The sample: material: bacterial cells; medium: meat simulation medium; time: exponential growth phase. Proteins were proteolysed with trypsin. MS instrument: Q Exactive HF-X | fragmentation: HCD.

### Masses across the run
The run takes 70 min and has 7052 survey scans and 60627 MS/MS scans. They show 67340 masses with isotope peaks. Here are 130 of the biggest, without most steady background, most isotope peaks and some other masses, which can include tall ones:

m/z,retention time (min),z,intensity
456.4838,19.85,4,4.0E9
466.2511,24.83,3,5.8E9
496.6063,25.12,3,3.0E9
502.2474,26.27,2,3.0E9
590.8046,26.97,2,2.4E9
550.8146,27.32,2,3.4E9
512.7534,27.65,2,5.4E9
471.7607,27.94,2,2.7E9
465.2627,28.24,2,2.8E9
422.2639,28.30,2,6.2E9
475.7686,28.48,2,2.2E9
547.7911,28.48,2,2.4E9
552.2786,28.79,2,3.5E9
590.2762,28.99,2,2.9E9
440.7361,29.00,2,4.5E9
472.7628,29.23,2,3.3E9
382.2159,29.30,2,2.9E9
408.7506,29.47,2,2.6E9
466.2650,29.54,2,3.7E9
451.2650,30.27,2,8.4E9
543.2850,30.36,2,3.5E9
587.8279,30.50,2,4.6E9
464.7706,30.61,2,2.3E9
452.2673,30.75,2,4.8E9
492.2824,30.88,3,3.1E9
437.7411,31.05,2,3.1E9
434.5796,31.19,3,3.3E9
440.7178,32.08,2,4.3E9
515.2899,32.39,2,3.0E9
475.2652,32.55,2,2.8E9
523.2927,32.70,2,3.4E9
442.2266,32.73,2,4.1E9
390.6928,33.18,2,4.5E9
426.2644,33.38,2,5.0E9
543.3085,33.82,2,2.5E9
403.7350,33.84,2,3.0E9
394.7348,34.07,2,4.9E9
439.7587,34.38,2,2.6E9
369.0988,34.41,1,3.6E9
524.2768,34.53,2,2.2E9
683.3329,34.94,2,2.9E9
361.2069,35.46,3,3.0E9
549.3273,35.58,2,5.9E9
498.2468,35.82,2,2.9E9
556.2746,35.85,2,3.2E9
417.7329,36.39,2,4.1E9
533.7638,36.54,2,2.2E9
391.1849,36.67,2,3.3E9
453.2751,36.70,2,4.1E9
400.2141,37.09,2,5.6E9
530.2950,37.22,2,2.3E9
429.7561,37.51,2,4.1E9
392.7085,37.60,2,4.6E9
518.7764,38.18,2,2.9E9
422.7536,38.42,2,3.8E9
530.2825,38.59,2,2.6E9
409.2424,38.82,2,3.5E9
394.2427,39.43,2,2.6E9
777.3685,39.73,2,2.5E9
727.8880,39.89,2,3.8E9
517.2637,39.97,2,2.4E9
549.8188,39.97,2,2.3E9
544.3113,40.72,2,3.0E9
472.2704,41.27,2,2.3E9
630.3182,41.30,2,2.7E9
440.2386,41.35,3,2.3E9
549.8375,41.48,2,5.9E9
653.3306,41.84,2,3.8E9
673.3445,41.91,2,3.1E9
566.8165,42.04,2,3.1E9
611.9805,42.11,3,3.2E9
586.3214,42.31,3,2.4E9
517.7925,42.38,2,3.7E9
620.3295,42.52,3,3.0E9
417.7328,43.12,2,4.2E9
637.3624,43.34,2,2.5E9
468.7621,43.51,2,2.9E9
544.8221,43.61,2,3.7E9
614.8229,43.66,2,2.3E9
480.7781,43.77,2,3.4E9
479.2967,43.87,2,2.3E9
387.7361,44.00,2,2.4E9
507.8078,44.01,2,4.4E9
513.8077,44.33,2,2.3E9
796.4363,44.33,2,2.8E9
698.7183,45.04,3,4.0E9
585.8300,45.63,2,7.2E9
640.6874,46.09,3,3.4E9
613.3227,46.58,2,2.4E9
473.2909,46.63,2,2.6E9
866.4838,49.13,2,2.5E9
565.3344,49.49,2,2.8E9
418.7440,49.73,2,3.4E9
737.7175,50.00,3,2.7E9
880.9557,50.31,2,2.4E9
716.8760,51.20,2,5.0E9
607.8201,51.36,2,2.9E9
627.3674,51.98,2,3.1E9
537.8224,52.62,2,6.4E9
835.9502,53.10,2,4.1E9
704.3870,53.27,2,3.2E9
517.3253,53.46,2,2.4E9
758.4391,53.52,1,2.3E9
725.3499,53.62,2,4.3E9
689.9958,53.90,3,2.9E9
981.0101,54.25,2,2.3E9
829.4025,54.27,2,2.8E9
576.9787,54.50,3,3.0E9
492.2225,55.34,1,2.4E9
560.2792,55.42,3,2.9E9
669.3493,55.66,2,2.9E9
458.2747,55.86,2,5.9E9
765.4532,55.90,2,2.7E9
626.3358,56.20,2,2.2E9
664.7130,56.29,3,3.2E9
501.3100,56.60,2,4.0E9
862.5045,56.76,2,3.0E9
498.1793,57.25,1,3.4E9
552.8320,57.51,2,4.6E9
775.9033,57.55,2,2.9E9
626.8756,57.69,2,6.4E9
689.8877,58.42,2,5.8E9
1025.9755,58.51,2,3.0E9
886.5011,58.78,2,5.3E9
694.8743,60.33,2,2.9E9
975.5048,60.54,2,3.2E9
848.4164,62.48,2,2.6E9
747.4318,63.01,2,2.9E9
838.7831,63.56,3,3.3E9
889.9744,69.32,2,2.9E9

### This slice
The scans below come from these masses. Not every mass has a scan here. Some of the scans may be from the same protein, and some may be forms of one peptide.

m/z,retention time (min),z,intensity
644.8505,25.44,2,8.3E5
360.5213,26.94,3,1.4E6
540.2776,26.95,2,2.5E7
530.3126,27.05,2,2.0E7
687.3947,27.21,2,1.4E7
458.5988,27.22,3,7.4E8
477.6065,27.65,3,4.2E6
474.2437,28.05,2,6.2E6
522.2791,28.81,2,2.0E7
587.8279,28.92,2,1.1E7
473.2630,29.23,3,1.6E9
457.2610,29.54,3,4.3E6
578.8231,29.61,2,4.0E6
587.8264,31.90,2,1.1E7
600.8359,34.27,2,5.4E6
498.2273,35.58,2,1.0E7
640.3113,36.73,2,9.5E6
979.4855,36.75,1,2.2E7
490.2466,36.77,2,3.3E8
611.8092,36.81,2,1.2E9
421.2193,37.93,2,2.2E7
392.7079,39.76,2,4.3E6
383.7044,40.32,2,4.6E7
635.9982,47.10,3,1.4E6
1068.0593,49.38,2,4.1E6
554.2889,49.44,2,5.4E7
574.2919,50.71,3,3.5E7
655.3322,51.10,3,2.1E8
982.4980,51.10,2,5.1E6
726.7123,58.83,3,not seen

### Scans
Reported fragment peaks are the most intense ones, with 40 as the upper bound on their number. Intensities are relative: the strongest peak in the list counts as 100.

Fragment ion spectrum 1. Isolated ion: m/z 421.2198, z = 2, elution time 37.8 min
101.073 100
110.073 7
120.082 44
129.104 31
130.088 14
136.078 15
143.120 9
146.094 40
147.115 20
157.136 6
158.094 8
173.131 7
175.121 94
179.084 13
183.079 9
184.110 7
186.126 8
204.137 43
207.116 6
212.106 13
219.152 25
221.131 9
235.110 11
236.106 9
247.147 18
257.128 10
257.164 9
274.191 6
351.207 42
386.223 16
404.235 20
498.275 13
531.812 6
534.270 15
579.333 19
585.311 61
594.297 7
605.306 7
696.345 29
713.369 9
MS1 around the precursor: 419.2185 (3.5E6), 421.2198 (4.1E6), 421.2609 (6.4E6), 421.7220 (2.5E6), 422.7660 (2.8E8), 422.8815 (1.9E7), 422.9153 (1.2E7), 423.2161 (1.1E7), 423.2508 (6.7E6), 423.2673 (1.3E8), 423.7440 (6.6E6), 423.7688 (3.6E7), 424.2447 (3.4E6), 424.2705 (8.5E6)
Top hit: [Carbamidomethyl]-AQSFFGK, 90%
Peak annotations:
ion	m/z
y1	147.115
y2	204.137
y3	351.207
y4	498.275
y5	585.311
y6	713.369
b2	257.128
y1-H2O	129.104
y1-NH3	130.088
y2-H2O	186.126
y6-NH3	696.345
a1	101.073
int(SF-CO)	207.116
int(SF)	235.110
Imm-F	120.082

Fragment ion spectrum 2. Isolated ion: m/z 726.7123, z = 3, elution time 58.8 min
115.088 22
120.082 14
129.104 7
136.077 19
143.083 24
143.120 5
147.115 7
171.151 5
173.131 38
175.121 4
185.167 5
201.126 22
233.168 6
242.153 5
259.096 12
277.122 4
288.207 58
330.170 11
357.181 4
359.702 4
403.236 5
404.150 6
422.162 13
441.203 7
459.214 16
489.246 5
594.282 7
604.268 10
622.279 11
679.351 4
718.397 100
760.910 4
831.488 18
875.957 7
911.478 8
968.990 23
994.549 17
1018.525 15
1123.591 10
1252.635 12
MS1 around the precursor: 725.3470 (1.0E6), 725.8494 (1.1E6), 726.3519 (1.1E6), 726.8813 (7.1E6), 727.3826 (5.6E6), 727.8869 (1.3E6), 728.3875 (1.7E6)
Top hit: [Carbamyl]-VVDATEAVKDKAEDAFEAVK, 35%; alternatively something else, 65%
Peak annotations:
ion	m/z
y1	147.115
y14 2+	760.910
y16 2+	875.957
y17 2+	911.478
y18 2+	968.990
y19 2+	1018.525
y19 3+	679.351
b1	143.083
b2	242.153
b3	357.181
y1-H2O	129.104
a1	115.088
Imm-F	120.082

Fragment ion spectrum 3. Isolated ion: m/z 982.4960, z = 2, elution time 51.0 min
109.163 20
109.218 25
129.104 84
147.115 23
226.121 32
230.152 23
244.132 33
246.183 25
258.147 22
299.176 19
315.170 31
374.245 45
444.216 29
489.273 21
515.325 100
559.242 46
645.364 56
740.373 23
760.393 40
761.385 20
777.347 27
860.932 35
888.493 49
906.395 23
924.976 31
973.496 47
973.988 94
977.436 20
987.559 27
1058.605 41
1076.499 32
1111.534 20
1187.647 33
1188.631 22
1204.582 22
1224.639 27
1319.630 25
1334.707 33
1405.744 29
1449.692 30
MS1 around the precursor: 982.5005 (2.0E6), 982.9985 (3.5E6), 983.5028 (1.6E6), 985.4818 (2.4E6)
Top hit: DKAEDAFEAVKDGVDNLK, 99%
Peak annotations:
ion	m/z
y1	147.115
y3	374.245
y4	489.273
y6	645.364
y7	760.393
y8	888.493
y9	987.559
y10	1058.605
y11	1187.647
y12	1334.707
y13	1405.744
y16 2+	860.932
y17 2+	924.976
b2	244.132
b3	315.170
b4	444.216
b5	559.242
b7	777.347
b8	906.395
b9	977.436
b10	1076.499
b12	1319.630
y1-H2O	129.104
b2-H2O	226.121
prec-H2O 2+	973.496
prec-NH3 2+	973.988

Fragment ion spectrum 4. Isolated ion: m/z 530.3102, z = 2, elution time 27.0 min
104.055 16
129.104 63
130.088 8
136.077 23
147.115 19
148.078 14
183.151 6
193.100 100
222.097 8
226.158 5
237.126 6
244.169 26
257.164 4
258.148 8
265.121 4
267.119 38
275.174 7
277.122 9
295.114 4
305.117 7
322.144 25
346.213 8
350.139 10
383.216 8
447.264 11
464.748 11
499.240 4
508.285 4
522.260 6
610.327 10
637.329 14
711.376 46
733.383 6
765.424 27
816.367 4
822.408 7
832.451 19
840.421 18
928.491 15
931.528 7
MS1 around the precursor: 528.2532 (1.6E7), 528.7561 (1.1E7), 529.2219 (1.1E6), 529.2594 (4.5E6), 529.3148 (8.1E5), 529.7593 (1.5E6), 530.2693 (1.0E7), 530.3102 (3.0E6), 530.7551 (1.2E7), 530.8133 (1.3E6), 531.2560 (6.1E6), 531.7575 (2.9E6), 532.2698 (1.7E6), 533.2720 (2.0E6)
Top hit: KVVDATEAVK, 75%; alternatively something else, 25%
Peak annotations:
ion	m/z
y1	147.115
y7	733.383
y8	832.451
y9	931.528
y1-NH3	130.088

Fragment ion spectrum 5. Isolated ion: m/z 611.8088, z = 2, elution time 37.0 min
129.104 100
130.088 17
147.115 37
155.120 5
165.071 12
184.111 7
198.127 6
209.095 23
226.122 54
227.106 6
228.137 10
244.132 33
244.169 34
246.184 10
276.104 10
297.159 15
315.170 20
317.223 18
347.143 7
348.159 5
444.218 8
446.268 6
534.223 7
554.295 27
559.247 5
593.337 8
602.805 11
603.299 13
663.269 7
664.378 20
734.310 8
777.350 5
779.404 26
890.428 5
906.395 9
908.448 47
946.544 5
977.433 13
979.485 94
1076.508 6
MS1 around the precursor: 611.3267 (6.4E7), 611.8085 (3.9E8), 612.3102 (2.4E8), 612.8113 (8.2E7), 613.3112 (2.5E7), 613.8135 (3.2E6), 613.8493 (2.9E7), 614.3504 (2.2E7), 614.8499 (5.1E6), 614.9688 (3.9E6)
Compared with scan 3, the neutral mass is about 741.37 Da lighter. Recurring here: that scan's b3, b4, b5, b7, b8, b9, b10 and y1. Moved by the same mass: that scan's y9 to 246.184 (y2 here), y10 to 317.223 (y3 here), y11 to 446.268 (y4 here), y12 to 593.337 (y5 here), y13 to 664.378 (y6 here).
Top hit: DKAEDAFEAVK, 99%
Peak annotations:
ion	m/z
y1	147.115
y2	246.184
y3	317.223
y4	446.268
y5	593.337
y6	664.378
y7	779.404
y8	908.448
y9	979.485
y10 2+	554.295
b2	244.132
b3	315.170
b4	444.218
b5	559.247
b7	777.350
b8	906.395
b9	977.433
b10	1076.508
y1-H2O	129.104
y1-NH3	130.088
b2-H2O	226.122
b2-NH3	227.106
b3-H2O	297.159
prec-H2O 2+	602.805
prec-NH3 2+	603.299
int(AFE)	348.159

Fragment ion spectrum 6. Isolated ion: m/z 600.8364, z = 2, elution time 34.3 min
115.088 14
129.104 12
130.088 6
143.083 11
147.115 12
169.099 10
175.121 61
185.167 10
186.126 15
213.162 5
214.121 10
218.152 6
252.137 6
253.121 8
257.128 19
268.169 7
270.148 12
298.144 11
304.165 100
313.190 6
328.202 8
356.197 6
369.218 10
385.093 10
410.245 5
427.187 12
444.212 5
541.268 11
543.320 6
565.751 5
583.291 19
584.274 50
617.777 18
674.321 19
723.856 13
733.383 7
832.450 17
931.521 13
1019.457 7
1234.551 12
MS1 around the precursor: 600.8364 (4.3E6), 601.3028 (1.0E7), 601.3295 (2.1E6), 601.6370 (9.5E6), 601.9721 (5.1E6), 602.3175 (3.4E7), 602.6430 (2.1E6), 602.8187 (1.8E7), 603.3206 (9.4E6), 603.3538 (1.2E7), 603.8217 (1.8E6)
Top hit: no confident match

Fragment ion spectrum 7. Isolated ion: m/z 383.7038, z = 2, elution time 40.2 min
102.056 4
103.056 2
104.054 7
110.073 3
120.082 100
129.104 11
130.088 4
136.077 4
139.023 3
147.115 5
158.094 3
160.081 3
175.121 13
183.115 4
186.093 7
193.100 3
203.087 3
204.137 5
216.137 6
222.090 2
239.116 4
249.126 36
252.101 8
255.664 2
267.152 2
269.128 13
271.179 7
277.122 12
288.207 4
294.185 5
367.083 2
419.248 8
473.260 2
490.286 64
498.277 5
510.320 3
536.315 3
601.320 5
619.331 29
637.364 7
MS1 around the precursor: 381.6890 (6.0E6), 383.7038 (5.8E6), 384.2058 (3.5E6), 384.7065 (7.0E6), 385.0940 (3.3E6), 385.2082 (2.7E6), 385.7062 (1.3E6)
Top hit: no peptide assigned

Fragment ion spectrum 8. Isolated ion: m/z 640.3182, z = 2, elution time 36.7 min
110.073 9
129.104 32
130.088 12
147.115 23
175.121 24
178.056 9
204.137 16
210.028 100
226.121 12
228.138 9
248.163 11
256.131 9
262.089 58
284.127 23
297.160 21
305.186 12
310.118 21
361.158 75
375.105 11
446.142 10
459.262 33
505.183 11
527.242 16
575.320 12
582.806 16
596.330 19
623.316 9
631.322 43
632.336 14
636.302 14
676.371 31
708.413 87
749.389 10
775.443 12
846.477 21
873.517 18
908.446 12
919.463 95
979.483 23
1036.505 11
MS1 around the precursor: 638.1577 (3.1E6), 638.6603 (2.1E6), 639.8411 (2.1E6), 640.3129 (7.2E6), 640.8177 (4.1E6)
Top hit: DK[Carbamidomethyl]AEDAFEAVK, 30%; alternatively something else, 70%
Peak annotations:
ion	m/z
y1	147.115
y8	908.446
y9	979.483
y10 2+	582.806
y1-H2O	129.104
y1-NH3	130.088
y5-H2O	575.320
b2-NH3	284.127

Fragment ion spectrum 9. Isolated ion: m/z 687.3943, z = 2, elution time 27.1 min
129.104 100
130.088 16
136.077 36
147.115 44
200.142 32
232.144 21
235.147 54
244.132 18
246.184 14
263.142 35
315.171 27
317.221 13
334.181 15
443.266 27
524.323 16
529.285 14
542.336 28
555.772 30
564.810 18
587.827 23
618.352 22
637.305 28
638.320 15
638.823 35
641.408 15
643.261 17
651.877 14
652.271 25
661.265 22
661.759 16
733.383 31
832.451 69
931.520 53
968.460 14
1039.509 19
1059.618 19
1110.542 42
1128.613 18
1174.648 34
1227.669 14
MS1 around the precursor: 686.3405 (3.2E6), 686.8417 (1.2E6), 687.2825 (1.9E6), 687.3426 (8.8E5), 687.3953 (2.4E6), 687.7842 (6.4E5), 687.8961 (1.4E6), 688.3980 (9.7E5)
Top hit: AKDKVVDATEAVK, 99%
Peak annotations:
ion	m/z
y1	147.115
y2	246.184
y3	317.221
y6	618.352
y7	733.383
y8	832.451
y9	931.520
y10	1059.618
y11	1174.648
y11 2+	587.827
y12 2+	651.877
b2	200.142
b3	315.171
b4	443.266
b5	542.336
b6	641.408
b10 2+	529.285
b11	1128.613
b11 2+	564.810
b12	1227.669
y1-H2O	129.104
y1-NH3	130.088
b5-H2O	524.323
int(KD)	244.132

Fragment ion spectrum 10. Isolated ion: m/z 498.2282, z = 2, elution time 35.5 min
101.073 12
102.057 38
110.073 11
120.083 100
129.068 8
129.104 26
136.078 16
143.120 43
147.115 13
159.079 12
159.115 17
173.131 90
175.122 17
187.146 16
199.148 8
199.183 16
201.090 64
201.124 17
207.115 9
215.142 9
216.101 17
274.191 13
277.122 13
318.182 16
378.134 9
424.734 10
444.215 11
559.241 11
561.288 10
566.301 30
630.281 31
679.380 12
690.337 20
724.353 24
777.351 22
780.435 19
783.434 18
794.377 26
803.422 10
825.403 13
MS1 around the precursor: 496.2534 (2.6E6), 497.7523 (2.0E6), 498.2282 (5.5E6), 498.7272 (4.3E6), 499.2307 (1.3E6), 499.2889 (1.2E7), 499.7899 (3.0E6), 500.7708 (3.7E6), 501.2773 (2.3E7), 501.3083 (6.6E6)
Compared with scan 5, this peptide measures about 227.16 Da lighter. Recurring here: scan 5's b4, b5 and b7.
Top hit: DKAEDAFEA, 95%
Peak annotations:
ion	m/z
b4	444.215
b5	559.241
b6	630.281
b7	777.351
y2-H2O	201.090
Imm-F	120.083

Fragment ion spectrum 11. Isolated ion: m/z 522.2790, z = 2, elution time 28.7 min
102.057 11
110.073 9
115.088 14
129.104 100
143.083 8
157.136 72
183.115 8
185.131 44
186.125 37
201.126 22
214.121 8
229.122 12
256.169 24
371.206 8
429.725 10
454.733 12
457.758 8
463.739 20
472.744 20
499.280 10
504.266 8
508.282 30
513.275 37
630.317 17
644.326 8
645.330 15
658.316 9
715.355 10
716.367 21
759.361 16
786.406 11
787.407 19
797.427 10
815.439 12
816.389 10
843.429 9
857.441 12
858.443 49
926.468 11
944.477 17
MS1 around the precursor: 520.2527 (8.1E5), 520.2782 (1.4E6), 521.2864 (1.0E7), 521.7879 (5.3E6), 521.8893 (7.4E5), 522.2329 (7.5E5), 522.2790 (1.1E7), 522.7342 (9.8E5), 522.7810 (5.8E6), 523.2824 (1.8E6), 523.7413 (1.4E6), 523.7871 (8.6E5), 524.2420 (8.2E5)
Top hit: unidentified

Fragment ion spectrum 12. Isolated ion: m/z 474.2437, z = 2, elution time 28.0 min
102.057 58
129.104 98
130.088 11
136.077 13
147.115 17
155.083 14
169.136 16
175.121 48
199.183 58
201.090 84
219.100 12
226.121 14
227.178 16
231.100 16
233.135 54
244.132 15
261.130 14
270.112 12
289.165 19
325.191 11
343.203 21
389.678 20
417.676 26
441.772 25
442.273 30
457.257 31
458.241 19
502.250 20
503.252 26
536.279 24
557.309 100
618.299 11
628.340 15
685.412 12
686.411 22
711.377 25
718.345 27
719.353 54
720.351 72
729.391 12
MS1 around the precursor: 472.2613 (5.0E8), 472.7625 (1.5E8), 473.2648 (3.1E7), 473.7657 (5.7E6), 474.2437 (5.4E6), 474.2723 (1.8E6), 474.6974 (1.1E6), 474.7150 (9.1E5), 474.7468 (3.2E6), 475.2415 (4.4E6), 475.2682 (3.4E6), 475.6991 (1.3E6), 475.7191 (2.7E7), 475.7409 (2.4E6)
Top hit: DKVVDATEA, 99%
Peak annotations:
ion	m/z
y2	219.100
b2	244.132
b3	343.203
b4	442.273
b6	628.340
b7	729.391
y2-H2O	201.090
b2-H2O	226.121
b3-H2O	325.191
b7-H2O	711.377
Imm-E	102.057

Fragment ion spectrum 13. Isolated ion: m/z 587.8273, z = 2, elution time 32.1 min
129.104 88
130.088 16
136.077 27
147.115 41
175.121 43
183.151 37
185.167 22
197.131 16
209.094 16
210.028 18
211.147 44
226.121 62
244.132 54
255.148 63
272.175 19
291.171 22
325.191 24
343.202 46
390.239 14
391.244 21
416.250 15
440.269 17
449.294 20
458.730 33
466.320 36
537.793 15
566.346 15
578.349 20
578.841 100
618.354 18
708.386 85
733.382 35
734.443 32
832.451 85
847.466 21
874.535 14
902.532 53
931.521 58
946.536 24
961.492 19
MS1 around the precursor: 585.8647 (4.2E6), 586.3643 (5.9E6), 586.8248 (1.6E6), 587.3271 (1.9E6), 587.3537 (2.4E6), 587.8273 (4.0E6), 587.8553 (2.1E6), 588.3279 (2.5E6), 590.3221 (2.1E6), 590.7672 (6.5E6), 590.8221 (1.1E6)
Relative to scan 9, this peptide measures about 199.13 Da lighter. Shared peaks include scan 9's y1, y6, y7, y8 and y9. Moved by the same mass: that scan's b4 to 244.132 (b2 here), b5 to 343.202 (b3 here).
Top hit: DKVVDATEAVK, 99%
Peak annotations:
ion	m/z
y1	147.115
y6	618.354
y7	733.382
y8	832.451
y9	931.521
b2	244.132
b3	343.202
y1-H2O	129.104
y1-NH3	130.088
b2-H2O	226.121
b3-H2O	325.191

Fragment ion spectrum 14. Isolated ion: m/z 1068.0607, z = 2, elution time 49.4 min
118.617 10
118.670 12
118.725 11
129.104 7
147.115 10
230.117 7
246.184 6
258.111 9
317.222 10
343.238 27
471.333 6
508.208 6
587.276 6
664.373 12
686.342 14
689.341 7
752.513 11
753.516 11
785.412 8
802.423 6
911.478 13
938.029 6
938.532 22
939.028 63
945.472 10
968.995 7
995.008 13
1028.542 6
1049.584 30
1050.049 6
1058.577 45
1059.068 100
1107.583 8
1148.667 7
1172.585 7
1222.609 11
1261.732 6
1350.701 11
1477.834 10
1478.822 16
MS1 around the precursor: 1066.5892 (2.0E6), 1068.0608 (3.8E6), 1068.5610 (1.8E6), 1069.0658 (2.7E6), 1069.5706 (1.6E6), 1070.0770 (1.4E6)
Compared with scan 5, this peptide measures about 912.50 Da heavier. Shared peaks include that scan's y1, y2, y3 and y6.
Top hit: VVDATEAVKDKAEDAFEAVK, 99%
Peak annotations:
ion	m/z
y1	147.115
y2	246.184
y3	317.222
y6	664.373
y10	1107.583
y11	1222.609
y12	1350.701
y17 2+	911.478
y18 2+	968.995
b7	686.342
b8	785.412
b10	1028.542
b18 2+	945.472
b19 2+	995.008
y1-H2O	129.104

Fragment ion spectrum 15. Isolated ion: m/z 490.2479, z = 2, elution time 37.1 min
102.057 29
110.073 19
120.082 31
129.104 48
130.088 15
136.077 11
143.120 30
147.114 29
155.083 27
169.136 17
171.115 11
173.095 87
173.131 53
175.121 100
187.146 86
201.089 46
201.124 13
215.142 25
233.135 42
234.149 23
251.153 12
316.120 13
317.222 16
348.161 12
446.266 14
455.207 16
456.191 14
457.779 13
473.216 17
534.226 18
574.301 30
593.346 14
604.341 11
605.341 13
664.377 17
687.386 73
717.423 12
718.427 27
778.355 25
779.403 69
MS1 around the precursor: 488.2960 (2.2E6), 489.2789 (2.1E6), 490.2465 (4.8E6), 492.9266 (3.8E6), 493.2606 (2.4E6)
Compared with scan 5, this peptide measures about 243.12 Da lighter. Shared peaks include scan 5's y1, y3, y4, y6 and y7. Shifted by that mass: scan 5's b4 to 201.089 (b2 here), b5 to 316.120 (b3 here), b7 to 534.226 (b5 here).
Top hit: AEDAFEAVK, 99%
Peak annotations:
ion	m/z
y1	147.114
y3	317.222
y4	446.266
y6	664.377
y7	779.403
b2	201.089
b3	316.120
b5	534.226
y1-H2O	129.104
y1-NH3	130.088
a2	173.095
int(AFE)	348.161
Imm-E	102.057
Imm-F	120.082

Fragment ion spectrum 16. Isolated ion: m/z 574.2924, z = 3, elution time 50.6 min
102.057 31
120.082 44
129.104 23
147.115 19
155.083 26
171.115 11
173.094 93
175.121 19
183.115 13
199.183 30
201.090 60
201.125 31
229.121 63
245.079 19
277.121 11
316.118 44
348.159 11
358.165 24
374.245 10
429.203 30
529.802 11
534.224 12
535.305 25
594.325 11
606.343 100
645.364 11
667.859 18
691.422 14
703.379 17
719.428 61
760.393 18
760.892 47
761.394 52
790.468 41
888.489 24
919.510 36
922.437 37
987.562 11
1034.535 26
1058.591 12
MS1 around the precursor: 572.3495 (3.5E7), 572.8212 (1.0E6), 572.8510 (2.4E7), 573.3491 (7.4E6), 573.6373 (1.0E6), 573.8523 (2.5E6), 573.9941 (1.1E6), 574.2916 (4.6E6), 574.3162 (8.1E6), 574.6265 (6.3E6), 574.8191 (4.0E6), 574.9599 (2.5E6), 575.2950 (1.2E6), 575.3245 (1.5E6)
Relative to scan 3, this peptide measures about 243.12 Da lighter. Recurring here: scan 3's y1, y3, y6, y7, y8, y9 and y10. Moved by the same mass: scan 3's b4 to 201.090 (b2 here), b5 to 316.118 (b3 here), b7 to 534.224 (b5 here).
Top hit: AEDAFEAVKDGVDNLK, 99%
Peak annotations:
ion	m/z
y1	147.115
y3	374.245
y6	645.364
y7	760.393
y8	888.489
y9	987.562
y10	1058.591
y10 2+	529.802
y11 2+	594.325
y12 2+	667.859
y13 2+	703.379
y14 2+	760.892
b2	201.090
b3	316.118
b5	534.224
y1-H2O	129.104
a2	173.094
int(AFE)	348.159
Imm-E	102.057
Imm-F	120.082
y14 2+ isotope	761.394
Looks chimeric with: LDEAIANFVR/2 at m/z 574.32, with y1 175.121, b2 229.121, b3 358.165, b4 429.203, y4 535.305, y5 606.343, y6 719.428, y7 790.468, y8 919.510, y9 1034.535

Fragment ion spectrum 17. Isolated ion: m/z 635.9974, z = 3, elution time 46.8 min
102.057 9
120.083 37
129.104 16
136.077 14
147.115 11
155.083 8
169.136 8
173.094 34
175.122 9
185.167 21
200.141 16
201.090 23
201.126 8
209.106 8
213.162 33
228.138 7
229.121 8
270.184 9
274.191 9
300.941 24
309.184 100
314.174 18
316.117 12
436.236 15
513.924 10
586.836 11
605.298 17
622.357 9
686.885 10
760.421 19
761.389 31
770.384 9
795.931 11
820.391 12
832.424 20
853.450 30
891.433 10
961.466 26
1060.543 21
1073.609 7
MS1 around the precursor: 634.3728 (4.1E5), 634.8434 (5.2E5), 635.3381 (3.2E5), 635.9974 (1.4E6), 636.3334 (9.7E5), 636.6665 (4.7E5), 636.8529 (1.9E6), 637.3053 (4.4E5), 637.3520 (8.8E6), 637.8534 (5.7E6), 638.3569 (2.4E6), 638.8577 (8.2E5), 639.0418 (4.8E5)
Top hit: AEDAFEAVKDGVDNLK[Carbamidomethyl]K, 25%; alternatively AEDAFEAVK[Carbamidomethyl]DGVDNLKK, 25%; alternatively AEDAFEAVKD[Carbamidomethyl]GVDNLKK, 10%; alternatively AEDAFEAVKDGVD[Carbamidomethyl]NLKK, 10%; alternatively something else, 30%
Too few site-determining ions to place the modification firmly.
Peak annotations (best match):
ion	m/z
y1	147.115
y9	1073.609
y10 2+	586.836
y11 2+	622.357
y12 2+	686.885
y13 2+	760.421
y14 2+	795.931
y15 2+	853.450
b2	201.090
b3	316.117
b9	961.466
y1-H2O	129.104
a2	173.094
Imm-E	102.057
Imm-F	120.083

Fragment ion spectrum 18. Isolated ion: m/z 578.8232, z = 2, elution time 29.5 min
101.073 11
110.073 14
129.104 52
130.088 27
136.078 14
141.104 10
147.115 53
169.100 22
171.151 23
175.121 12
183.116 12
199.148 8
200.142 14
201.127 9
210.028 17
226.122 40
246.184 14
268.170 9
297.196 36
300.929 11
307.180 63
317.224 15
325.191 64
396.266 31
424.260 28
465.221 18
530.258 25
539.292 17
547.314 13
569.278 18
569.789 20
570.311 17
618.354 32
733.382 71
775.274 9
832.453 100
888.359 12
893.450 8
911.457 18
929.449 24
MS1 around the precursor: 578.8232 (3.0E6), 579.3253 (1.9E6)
Against scan 13, the neutral mass is about 18.01 Da lighter. The peaks in common include scan 13's y1, y6, y7 and y8. Moved by the same mass: that scan's b2 to 226.122, b3 to 325.191.
Top hit: D[Dehydrated]KVVDATEAVK, 90%
Peak annotations:
ion	m/z
y1	147.115
y2	246.184
y3	317.224
y5	547.314
y6	618.354
y7	733.382
y8	832.453
b2	226.122
b3	325.191
b4	424.260
b5	539.292
b9	911.457
y1-H2O	129.104
y1-NH3	130.088
b3-H2O	307.180
b9-H2O	893.450
a3	297.196
a4	396.266
prec-NH3 2+	570.311
int(VV-CO)	171.151
int(VV)	199.148

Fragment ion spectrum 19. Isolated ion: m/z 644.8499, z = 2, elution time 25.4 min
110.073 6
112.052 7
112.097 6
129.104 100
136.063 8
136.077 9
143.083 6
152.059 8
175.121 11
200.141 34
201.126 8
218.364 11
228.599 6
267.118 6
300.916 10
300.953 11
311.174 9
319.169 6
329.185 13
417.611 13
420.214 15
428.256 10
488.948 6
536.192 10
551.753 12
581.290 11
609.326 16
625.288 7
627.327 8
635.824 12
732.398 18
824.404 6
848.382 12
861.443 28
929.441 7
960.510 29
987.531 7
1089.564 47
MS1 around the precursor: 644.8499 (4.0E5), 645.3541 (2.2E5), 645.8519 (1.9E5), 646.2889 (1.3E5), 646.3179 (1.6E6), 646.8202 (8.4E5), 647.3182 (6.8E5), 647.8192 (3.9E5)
Top hit: AKEVEGK[Formyl]VTGDK, 65%; alternatively AKEVEGKVT[Formyl]GDK, 20%; alternatively something else, 15%
Too few site-determining ions to place the modification firmly.
Peak annotations (best match):
ion	m/z
y3	319.169
y4	420.214
y7	732.398
y8	861.443
y9	960.510
y10	1089.564
y11 2+	609.326
b2	200.141
b3	329.185
b4	428.256
y1-H2O	129.104
b3-H2O	311.174
int(VT)	201.126

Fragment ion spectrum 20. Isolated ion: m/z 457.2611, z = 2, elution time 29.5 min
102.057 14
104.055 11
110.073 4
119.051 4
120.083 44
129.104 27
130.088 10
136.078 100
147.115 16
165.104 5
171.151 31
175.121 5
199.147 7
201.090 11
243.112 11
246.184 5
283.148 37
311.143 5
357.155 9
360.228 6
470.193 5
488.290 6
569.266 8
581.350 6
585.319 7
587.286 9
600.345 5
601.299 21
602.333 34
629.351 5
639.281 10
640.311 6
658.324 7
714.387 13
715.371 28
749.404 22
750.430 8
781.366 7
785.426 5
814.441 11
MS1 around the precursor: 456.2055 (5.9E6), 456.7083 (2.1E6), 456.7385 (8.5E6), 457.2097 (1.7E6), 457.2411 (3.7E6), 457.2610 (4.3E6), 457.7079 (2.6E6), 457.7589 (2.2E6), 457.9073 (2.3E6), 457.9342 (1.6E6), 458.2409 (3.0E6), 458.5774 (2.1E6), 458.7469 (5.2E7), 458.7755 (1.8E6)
Top hit: VVDAT[Dehydrated]EAVK, 55%; alternatively VVDATE[Dehydrated]AVK, 30%; alternatively something else, 15%
Too few site-determining ions to place the modification firmly.
Peak annotations (best match):
ion	m/z
y1	147.115
y2	246.184
y6	600.345
y7	715.371
y8	814.441
b2	199.147
y1-H2O	129.104
y1-NH3	130.088
a2	171.151
Imm-E	102.057

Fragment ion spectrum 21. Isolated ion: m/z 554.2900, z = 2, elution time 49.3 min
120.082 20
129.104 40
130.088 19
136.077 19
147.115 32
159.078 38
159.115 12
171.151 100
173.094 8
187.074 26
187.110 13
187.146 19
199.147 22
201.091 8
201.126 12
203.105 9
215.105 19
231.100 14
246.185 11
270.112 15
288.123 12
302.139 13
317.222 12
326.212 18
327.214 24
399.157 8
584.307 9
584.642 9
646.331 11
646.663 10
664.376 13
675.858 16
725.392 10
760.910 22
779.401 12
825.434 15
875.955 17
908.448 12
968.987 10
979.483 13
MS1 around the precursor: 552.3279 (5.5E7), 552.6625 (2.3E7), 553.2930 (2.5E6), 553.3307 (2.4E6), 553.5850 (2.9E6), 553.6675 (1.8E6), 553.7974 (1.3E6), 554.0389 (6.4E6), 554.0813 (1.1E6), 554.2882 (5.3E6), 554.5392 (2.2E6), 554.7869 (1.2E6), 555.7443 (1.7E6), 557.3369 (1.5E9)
Compared with scan 5, this peptide measures about 115.04 Da lighter. The peaks in common include that scan's y1, y2, y3, y6, y7, y8 and y9.
Top hit: KAEDAFEAVK, 90%
Peak annotations:
ion	m/z
y1	147.115
y2	246.185
y3	317.222
y6	664.376
y7	779.401
y8	908.448
y9	979.483
y1-H2O	129.104
y1-NH3	130.088
Imm-F	120.082

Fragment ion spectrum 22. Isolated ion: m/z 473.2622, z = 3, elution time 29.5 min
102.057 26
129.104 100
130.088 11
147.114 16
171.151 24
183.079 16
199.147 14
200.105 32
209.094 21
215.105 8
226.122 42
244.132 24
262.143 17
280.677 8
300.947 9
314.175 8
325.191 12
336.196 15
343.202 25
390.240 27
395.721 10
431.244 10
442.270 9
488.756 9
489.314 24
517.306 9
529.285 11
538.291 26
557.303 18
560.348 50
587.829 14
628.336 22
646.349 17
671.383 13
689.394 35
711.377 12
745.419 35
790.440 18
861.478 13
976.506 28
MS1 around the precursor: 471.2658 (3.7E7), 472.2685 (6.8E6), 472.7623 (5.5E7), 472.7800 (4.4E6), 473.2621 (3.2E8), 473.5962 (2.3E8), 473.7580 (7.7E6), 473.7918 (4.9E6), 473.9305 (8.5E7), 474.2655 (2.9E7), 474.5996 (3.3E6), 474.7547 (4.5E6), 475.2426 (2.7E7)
Against scan 13, this peptide measures about 243.12 Da heavier. The peaks in common include that scan's b2, b3 and y1. Shifted by that mass: that scan's y6 to 861.478 (y8 here), y7 to 976.506 (y9 here).
Top hit: DKVVDATEAVKDK, 99%
Peak annotations:
ion	m/z
y1	147.114
y2	262.143
y3	390.240
y4	489.314
y5	560.348
y5 2+	280.677
y6	689.394
y7	790.440
y7 2+	395.721
y8	861.478
y8 2+	431.244
y9	976.506
y9 2+	488.756
y10 2+	538.291
y11 2+	587.829
b2	244.132
b3	343.202
b4	442.270
b5	557.303
b6	628.336
y1-H2O	129.104
y1-NH3	130.088
y6-H2O	671.383
y6-H2O 2+	336.196
y10-H2O 2+	529.285
b2-H2O	226.122
b3-H2O	325.191
b7-H2O	711.377
int(VV-CO)	171.151
int(VV)	199.147
int(VD)	215.105
int(VVD)	314.175
Imm-E	102.057

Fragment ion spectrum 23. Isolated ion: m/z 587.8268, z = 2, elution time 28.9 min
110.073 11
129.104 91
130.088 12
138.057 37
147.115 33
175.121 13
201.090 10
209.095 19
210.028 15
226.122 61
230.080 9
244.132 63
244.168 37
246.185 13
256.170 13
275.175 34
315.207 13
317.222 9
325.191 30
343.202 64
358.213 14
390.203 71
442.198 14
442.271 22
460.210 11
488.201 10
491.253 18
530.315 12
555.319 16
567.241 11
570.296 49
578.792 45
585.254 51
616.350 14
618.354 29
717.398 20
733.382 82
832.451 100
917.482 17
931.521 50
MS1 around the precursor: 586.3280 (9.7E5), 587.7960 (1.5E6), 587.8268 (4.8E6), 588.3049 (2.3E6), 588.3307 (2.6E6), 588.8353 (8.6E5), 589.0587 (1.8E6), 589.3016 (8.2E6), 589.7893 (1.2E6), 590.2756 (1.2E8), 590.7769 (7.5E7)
The same precursor as scan 13, but 3 min earlier. Recurring here: scan 13's b2, b3, y1, y6, y7, y8 and y9.
Top hit: DKVVDATEAVK, 99%
Peak annotations:
ion	m/z
y1	147.115
y2	246.185
y3	317.222
y6	618.354
y7	733.382
y8	832.451
y9	931.521
y10 2+	530.315
b2	244.132
b3	343.202
b4	442.271
y1-H2O	129.104
y1-NH3	130.088
b2-H2O	226.122
b3-H2O	325.191
a3	315.207
int(EA)	201.090

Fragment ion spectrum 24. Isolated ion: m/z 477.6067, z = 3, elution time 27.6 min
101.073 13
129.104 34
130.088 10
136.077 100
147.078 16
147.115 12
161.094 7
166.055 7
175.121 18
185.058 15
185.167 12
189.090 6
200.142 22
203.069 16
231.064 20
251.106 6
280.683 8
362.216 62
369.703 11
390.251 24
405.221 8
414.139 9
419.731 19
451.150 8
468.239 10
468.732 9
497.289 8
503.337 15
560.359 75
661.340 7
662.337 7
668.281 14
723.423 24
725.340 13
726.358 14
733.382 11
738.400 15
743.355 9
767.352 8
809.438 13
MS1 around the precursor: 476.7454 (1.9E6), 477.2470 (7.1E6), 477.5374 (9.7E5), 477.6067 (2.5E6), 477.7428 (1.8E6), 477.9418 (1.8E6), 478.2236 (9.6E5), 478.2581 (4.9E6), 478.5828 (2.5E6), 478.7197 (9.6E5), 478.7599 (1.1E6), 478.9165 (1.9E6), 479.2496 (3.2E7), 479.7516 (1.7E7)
Top hit: no confident match

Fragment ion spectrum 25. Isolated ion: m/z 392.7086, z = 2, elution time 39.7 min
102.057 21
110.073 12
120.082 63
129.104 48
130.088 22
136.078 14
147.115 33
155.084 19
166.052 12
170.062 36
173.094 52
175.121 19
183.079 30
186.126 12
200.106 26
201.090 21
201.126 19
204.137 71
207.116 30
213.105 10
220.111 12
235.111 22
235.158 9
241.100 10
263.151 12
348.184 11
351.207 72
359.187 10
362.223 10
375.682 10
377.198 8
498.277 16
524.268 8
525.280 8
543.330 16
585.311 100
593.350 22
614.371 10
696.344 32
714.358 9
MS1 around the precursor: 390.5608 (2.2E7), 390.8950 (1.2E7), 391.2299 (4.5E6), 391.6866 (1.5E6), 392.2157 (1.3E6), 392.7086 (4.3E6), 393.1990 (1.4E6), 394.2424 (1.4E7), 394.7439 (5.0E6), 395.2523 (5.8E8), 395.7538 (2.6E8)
Compared with scan 1, this peptide measures about 57.02 Da lighter. Shared peaks include scan 1's y1, y2, y3, y4 and y5. Moved by the same mass: scan 1's b2 to 200.106.
Top hit: AQSFFGK, 99%
Peak annotations:
ion	m/z
y1	147.115
y2	204.137
y3	351.207
y4	498.277
y5	585.311
b2	200.106
y1-H2O	129.104
y1-NH3	130.088
y2-H2O	186.126
y6-NH3	696.344
y6-H2O 2+	348.184
b2-NH3	183.079
int(SF-CO)	207.116
int(SF)	235.111
Imm-F	120.082

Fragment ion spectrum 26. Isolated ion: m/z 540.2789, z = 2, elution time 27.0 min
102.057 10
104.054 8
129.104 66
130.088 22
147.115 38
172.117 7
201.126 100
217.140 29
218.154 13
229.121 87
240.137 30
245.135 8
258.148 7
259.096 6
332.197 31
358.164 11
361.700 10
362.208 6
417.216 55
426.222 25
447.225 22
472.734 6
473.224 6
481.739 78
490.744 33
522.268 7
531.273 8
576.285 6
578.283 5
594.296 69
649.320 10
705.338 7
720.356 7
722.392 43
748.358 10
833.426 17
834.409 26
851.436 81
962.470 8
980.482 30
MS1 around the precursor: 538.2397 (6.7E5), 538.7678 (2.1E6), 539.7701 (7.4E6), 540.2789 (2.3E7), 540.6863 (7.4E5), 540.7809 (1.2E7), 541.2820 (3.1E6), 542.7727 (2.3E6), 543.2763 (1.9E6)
Top hit: VEEKFDNAK, 99%
Peak annotations:
ion	m/z
y1	147.115
y2	218.154
y3	332.197
y4	447.225
y5	594.296
y6	722.392
y6 2+	361.700
y7	851.436
y7 2+	426.222
y8	980.482
y8 2+	490.744
b2	229.121
b3	358.164
b6	748.358
y1-H2O	129.104
y1-NH3	130.088
y5-H2O	576.285
y7-H2O	833.426
y7-NH3	834.409
y7-H2O 2+	417.216
y8-H2O	962.470
y8-H2O 2+	481.739
a2	201.126
prec-H2O 2+	531.273
int(EK-H2O)	240.137
int(EK)	258.148
int(EE)	259.096
Imm-E	102.057

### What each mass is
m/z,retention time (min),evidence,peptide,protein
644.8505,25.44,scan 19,AKEVEGK[Formyl]VTGDK (site uncertain),CsbD family protein (A0AB35G0F8)
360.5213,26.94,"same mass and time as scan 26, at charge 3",VEEKFDNAK,CsbD family protein (A0AB35G0F8)
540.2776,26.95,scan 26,VEEKFDNAK,CsbD family protein (A0AB35G0F8)
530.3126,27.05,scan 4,KVVDATEAVK (uncertain),"CsbD family protein (A0AB35G0F8), if the peptide is right"
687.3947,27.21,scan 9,AKDKVVDATEAVK,CsbD family protein (A0AB35G0F8)
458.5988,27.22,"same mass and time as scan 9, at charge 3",AKDKVVDATEAVK,CsbD family protein (A0AB35G0F8)
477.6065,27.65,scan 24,unlabelled,-
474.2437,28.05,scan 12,DKVVDATEA,CsbD family protein (A0AB35G0F8)
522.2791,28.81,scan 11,unlabelled,-
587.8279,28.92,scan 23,DKVVDATEAVK,CsbD family protein (A0AB35G0F8)
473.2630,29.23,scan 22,DKVVDATEAVKDK,CsbD family protein (A0AB35G0F8)
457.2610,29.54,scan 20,VVDAT[Dehydrated]EAVK (site uncertain),CsbD family protein (A0AB35G0F8)
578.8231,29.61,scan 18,D[Dehydrated]KVVDATEAVK,CsbD family protein (A0AB35G0F8)
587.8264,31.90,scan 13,DKVVDATEAVK,CsbD family protein (A0AB35G0F8)
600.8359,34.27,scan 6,unlabelled,-
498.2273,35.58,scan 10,DKAEDAFEA,CsbD family protein (A0AB35G0F8)
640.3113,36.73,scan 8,DK[Carbamidomethyl]AEDAFEAVK (only a guess),"CsbD family protein (A0AB35G0F8), if the peptide is right"
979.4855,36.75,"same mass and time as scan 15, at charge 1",AEDAFEAVK,CsbD family protein (A0AB35G0F8)
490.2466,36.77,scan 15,AEDAFEAVK,CsbD family protein (A0AB35G0F8)
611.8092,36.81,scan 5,DKAEDAFEAVK,CsbD family protein (A0AB35G0F8)
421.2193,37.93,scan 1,[Carbamidomethyl]-AQSFFGK,CsbD family protein (A0AB35G0F8)
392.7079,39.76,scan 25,AQSFFGK,CsbD family protein (A0AB35G0F8)
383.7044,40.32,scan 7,unlabelled,-
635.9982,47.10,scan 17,AEDAFEAVKDGVDNLK[Carbamidomethyl]K (only a guess),"CsbD family protein (A0AB35G0F8), if the peptide is right"
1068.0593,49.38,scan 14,VVDATEAVKDKAEDAFEAVK,CsbD family protein (A0AB35G0F8)
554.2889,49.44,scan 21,KAEDAFEAVK,CsbD family protein (A0AB35G0F8)
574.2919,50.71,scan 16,AEDAFEAVKDGVDNLK,CsbD family protein (A0AB35G0F8)
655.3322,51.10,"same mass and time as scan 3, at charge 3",DKAEDAFEAVKDGVDNLK,CsbD family protein (A0AB35G0F8)
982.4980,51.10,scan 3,DKAEDAFEAVKDGVDNLK,CsbD family protein (A0AB35G0F8)
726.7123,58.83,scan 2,[Carbamyl]-VVDATEAVKDKAEDAFEAVK (only a guess),"CsbD family protein (A0AB35G0F8), if the peptide is right"

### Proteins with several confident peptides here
- Scans 1, 3, 5, 9, 10, 12, 13, 14, 15, 16, 18, 19, 20, 21, 22, 23, 25 and 26: 15 peptides of CsbD family protein (KII88_07710, A0AB35G0F8). These scans cover residues 3-11, 18-29 and 37-74 of its 75 residues. Scans 2, 4, 8 and 17 may belong here too.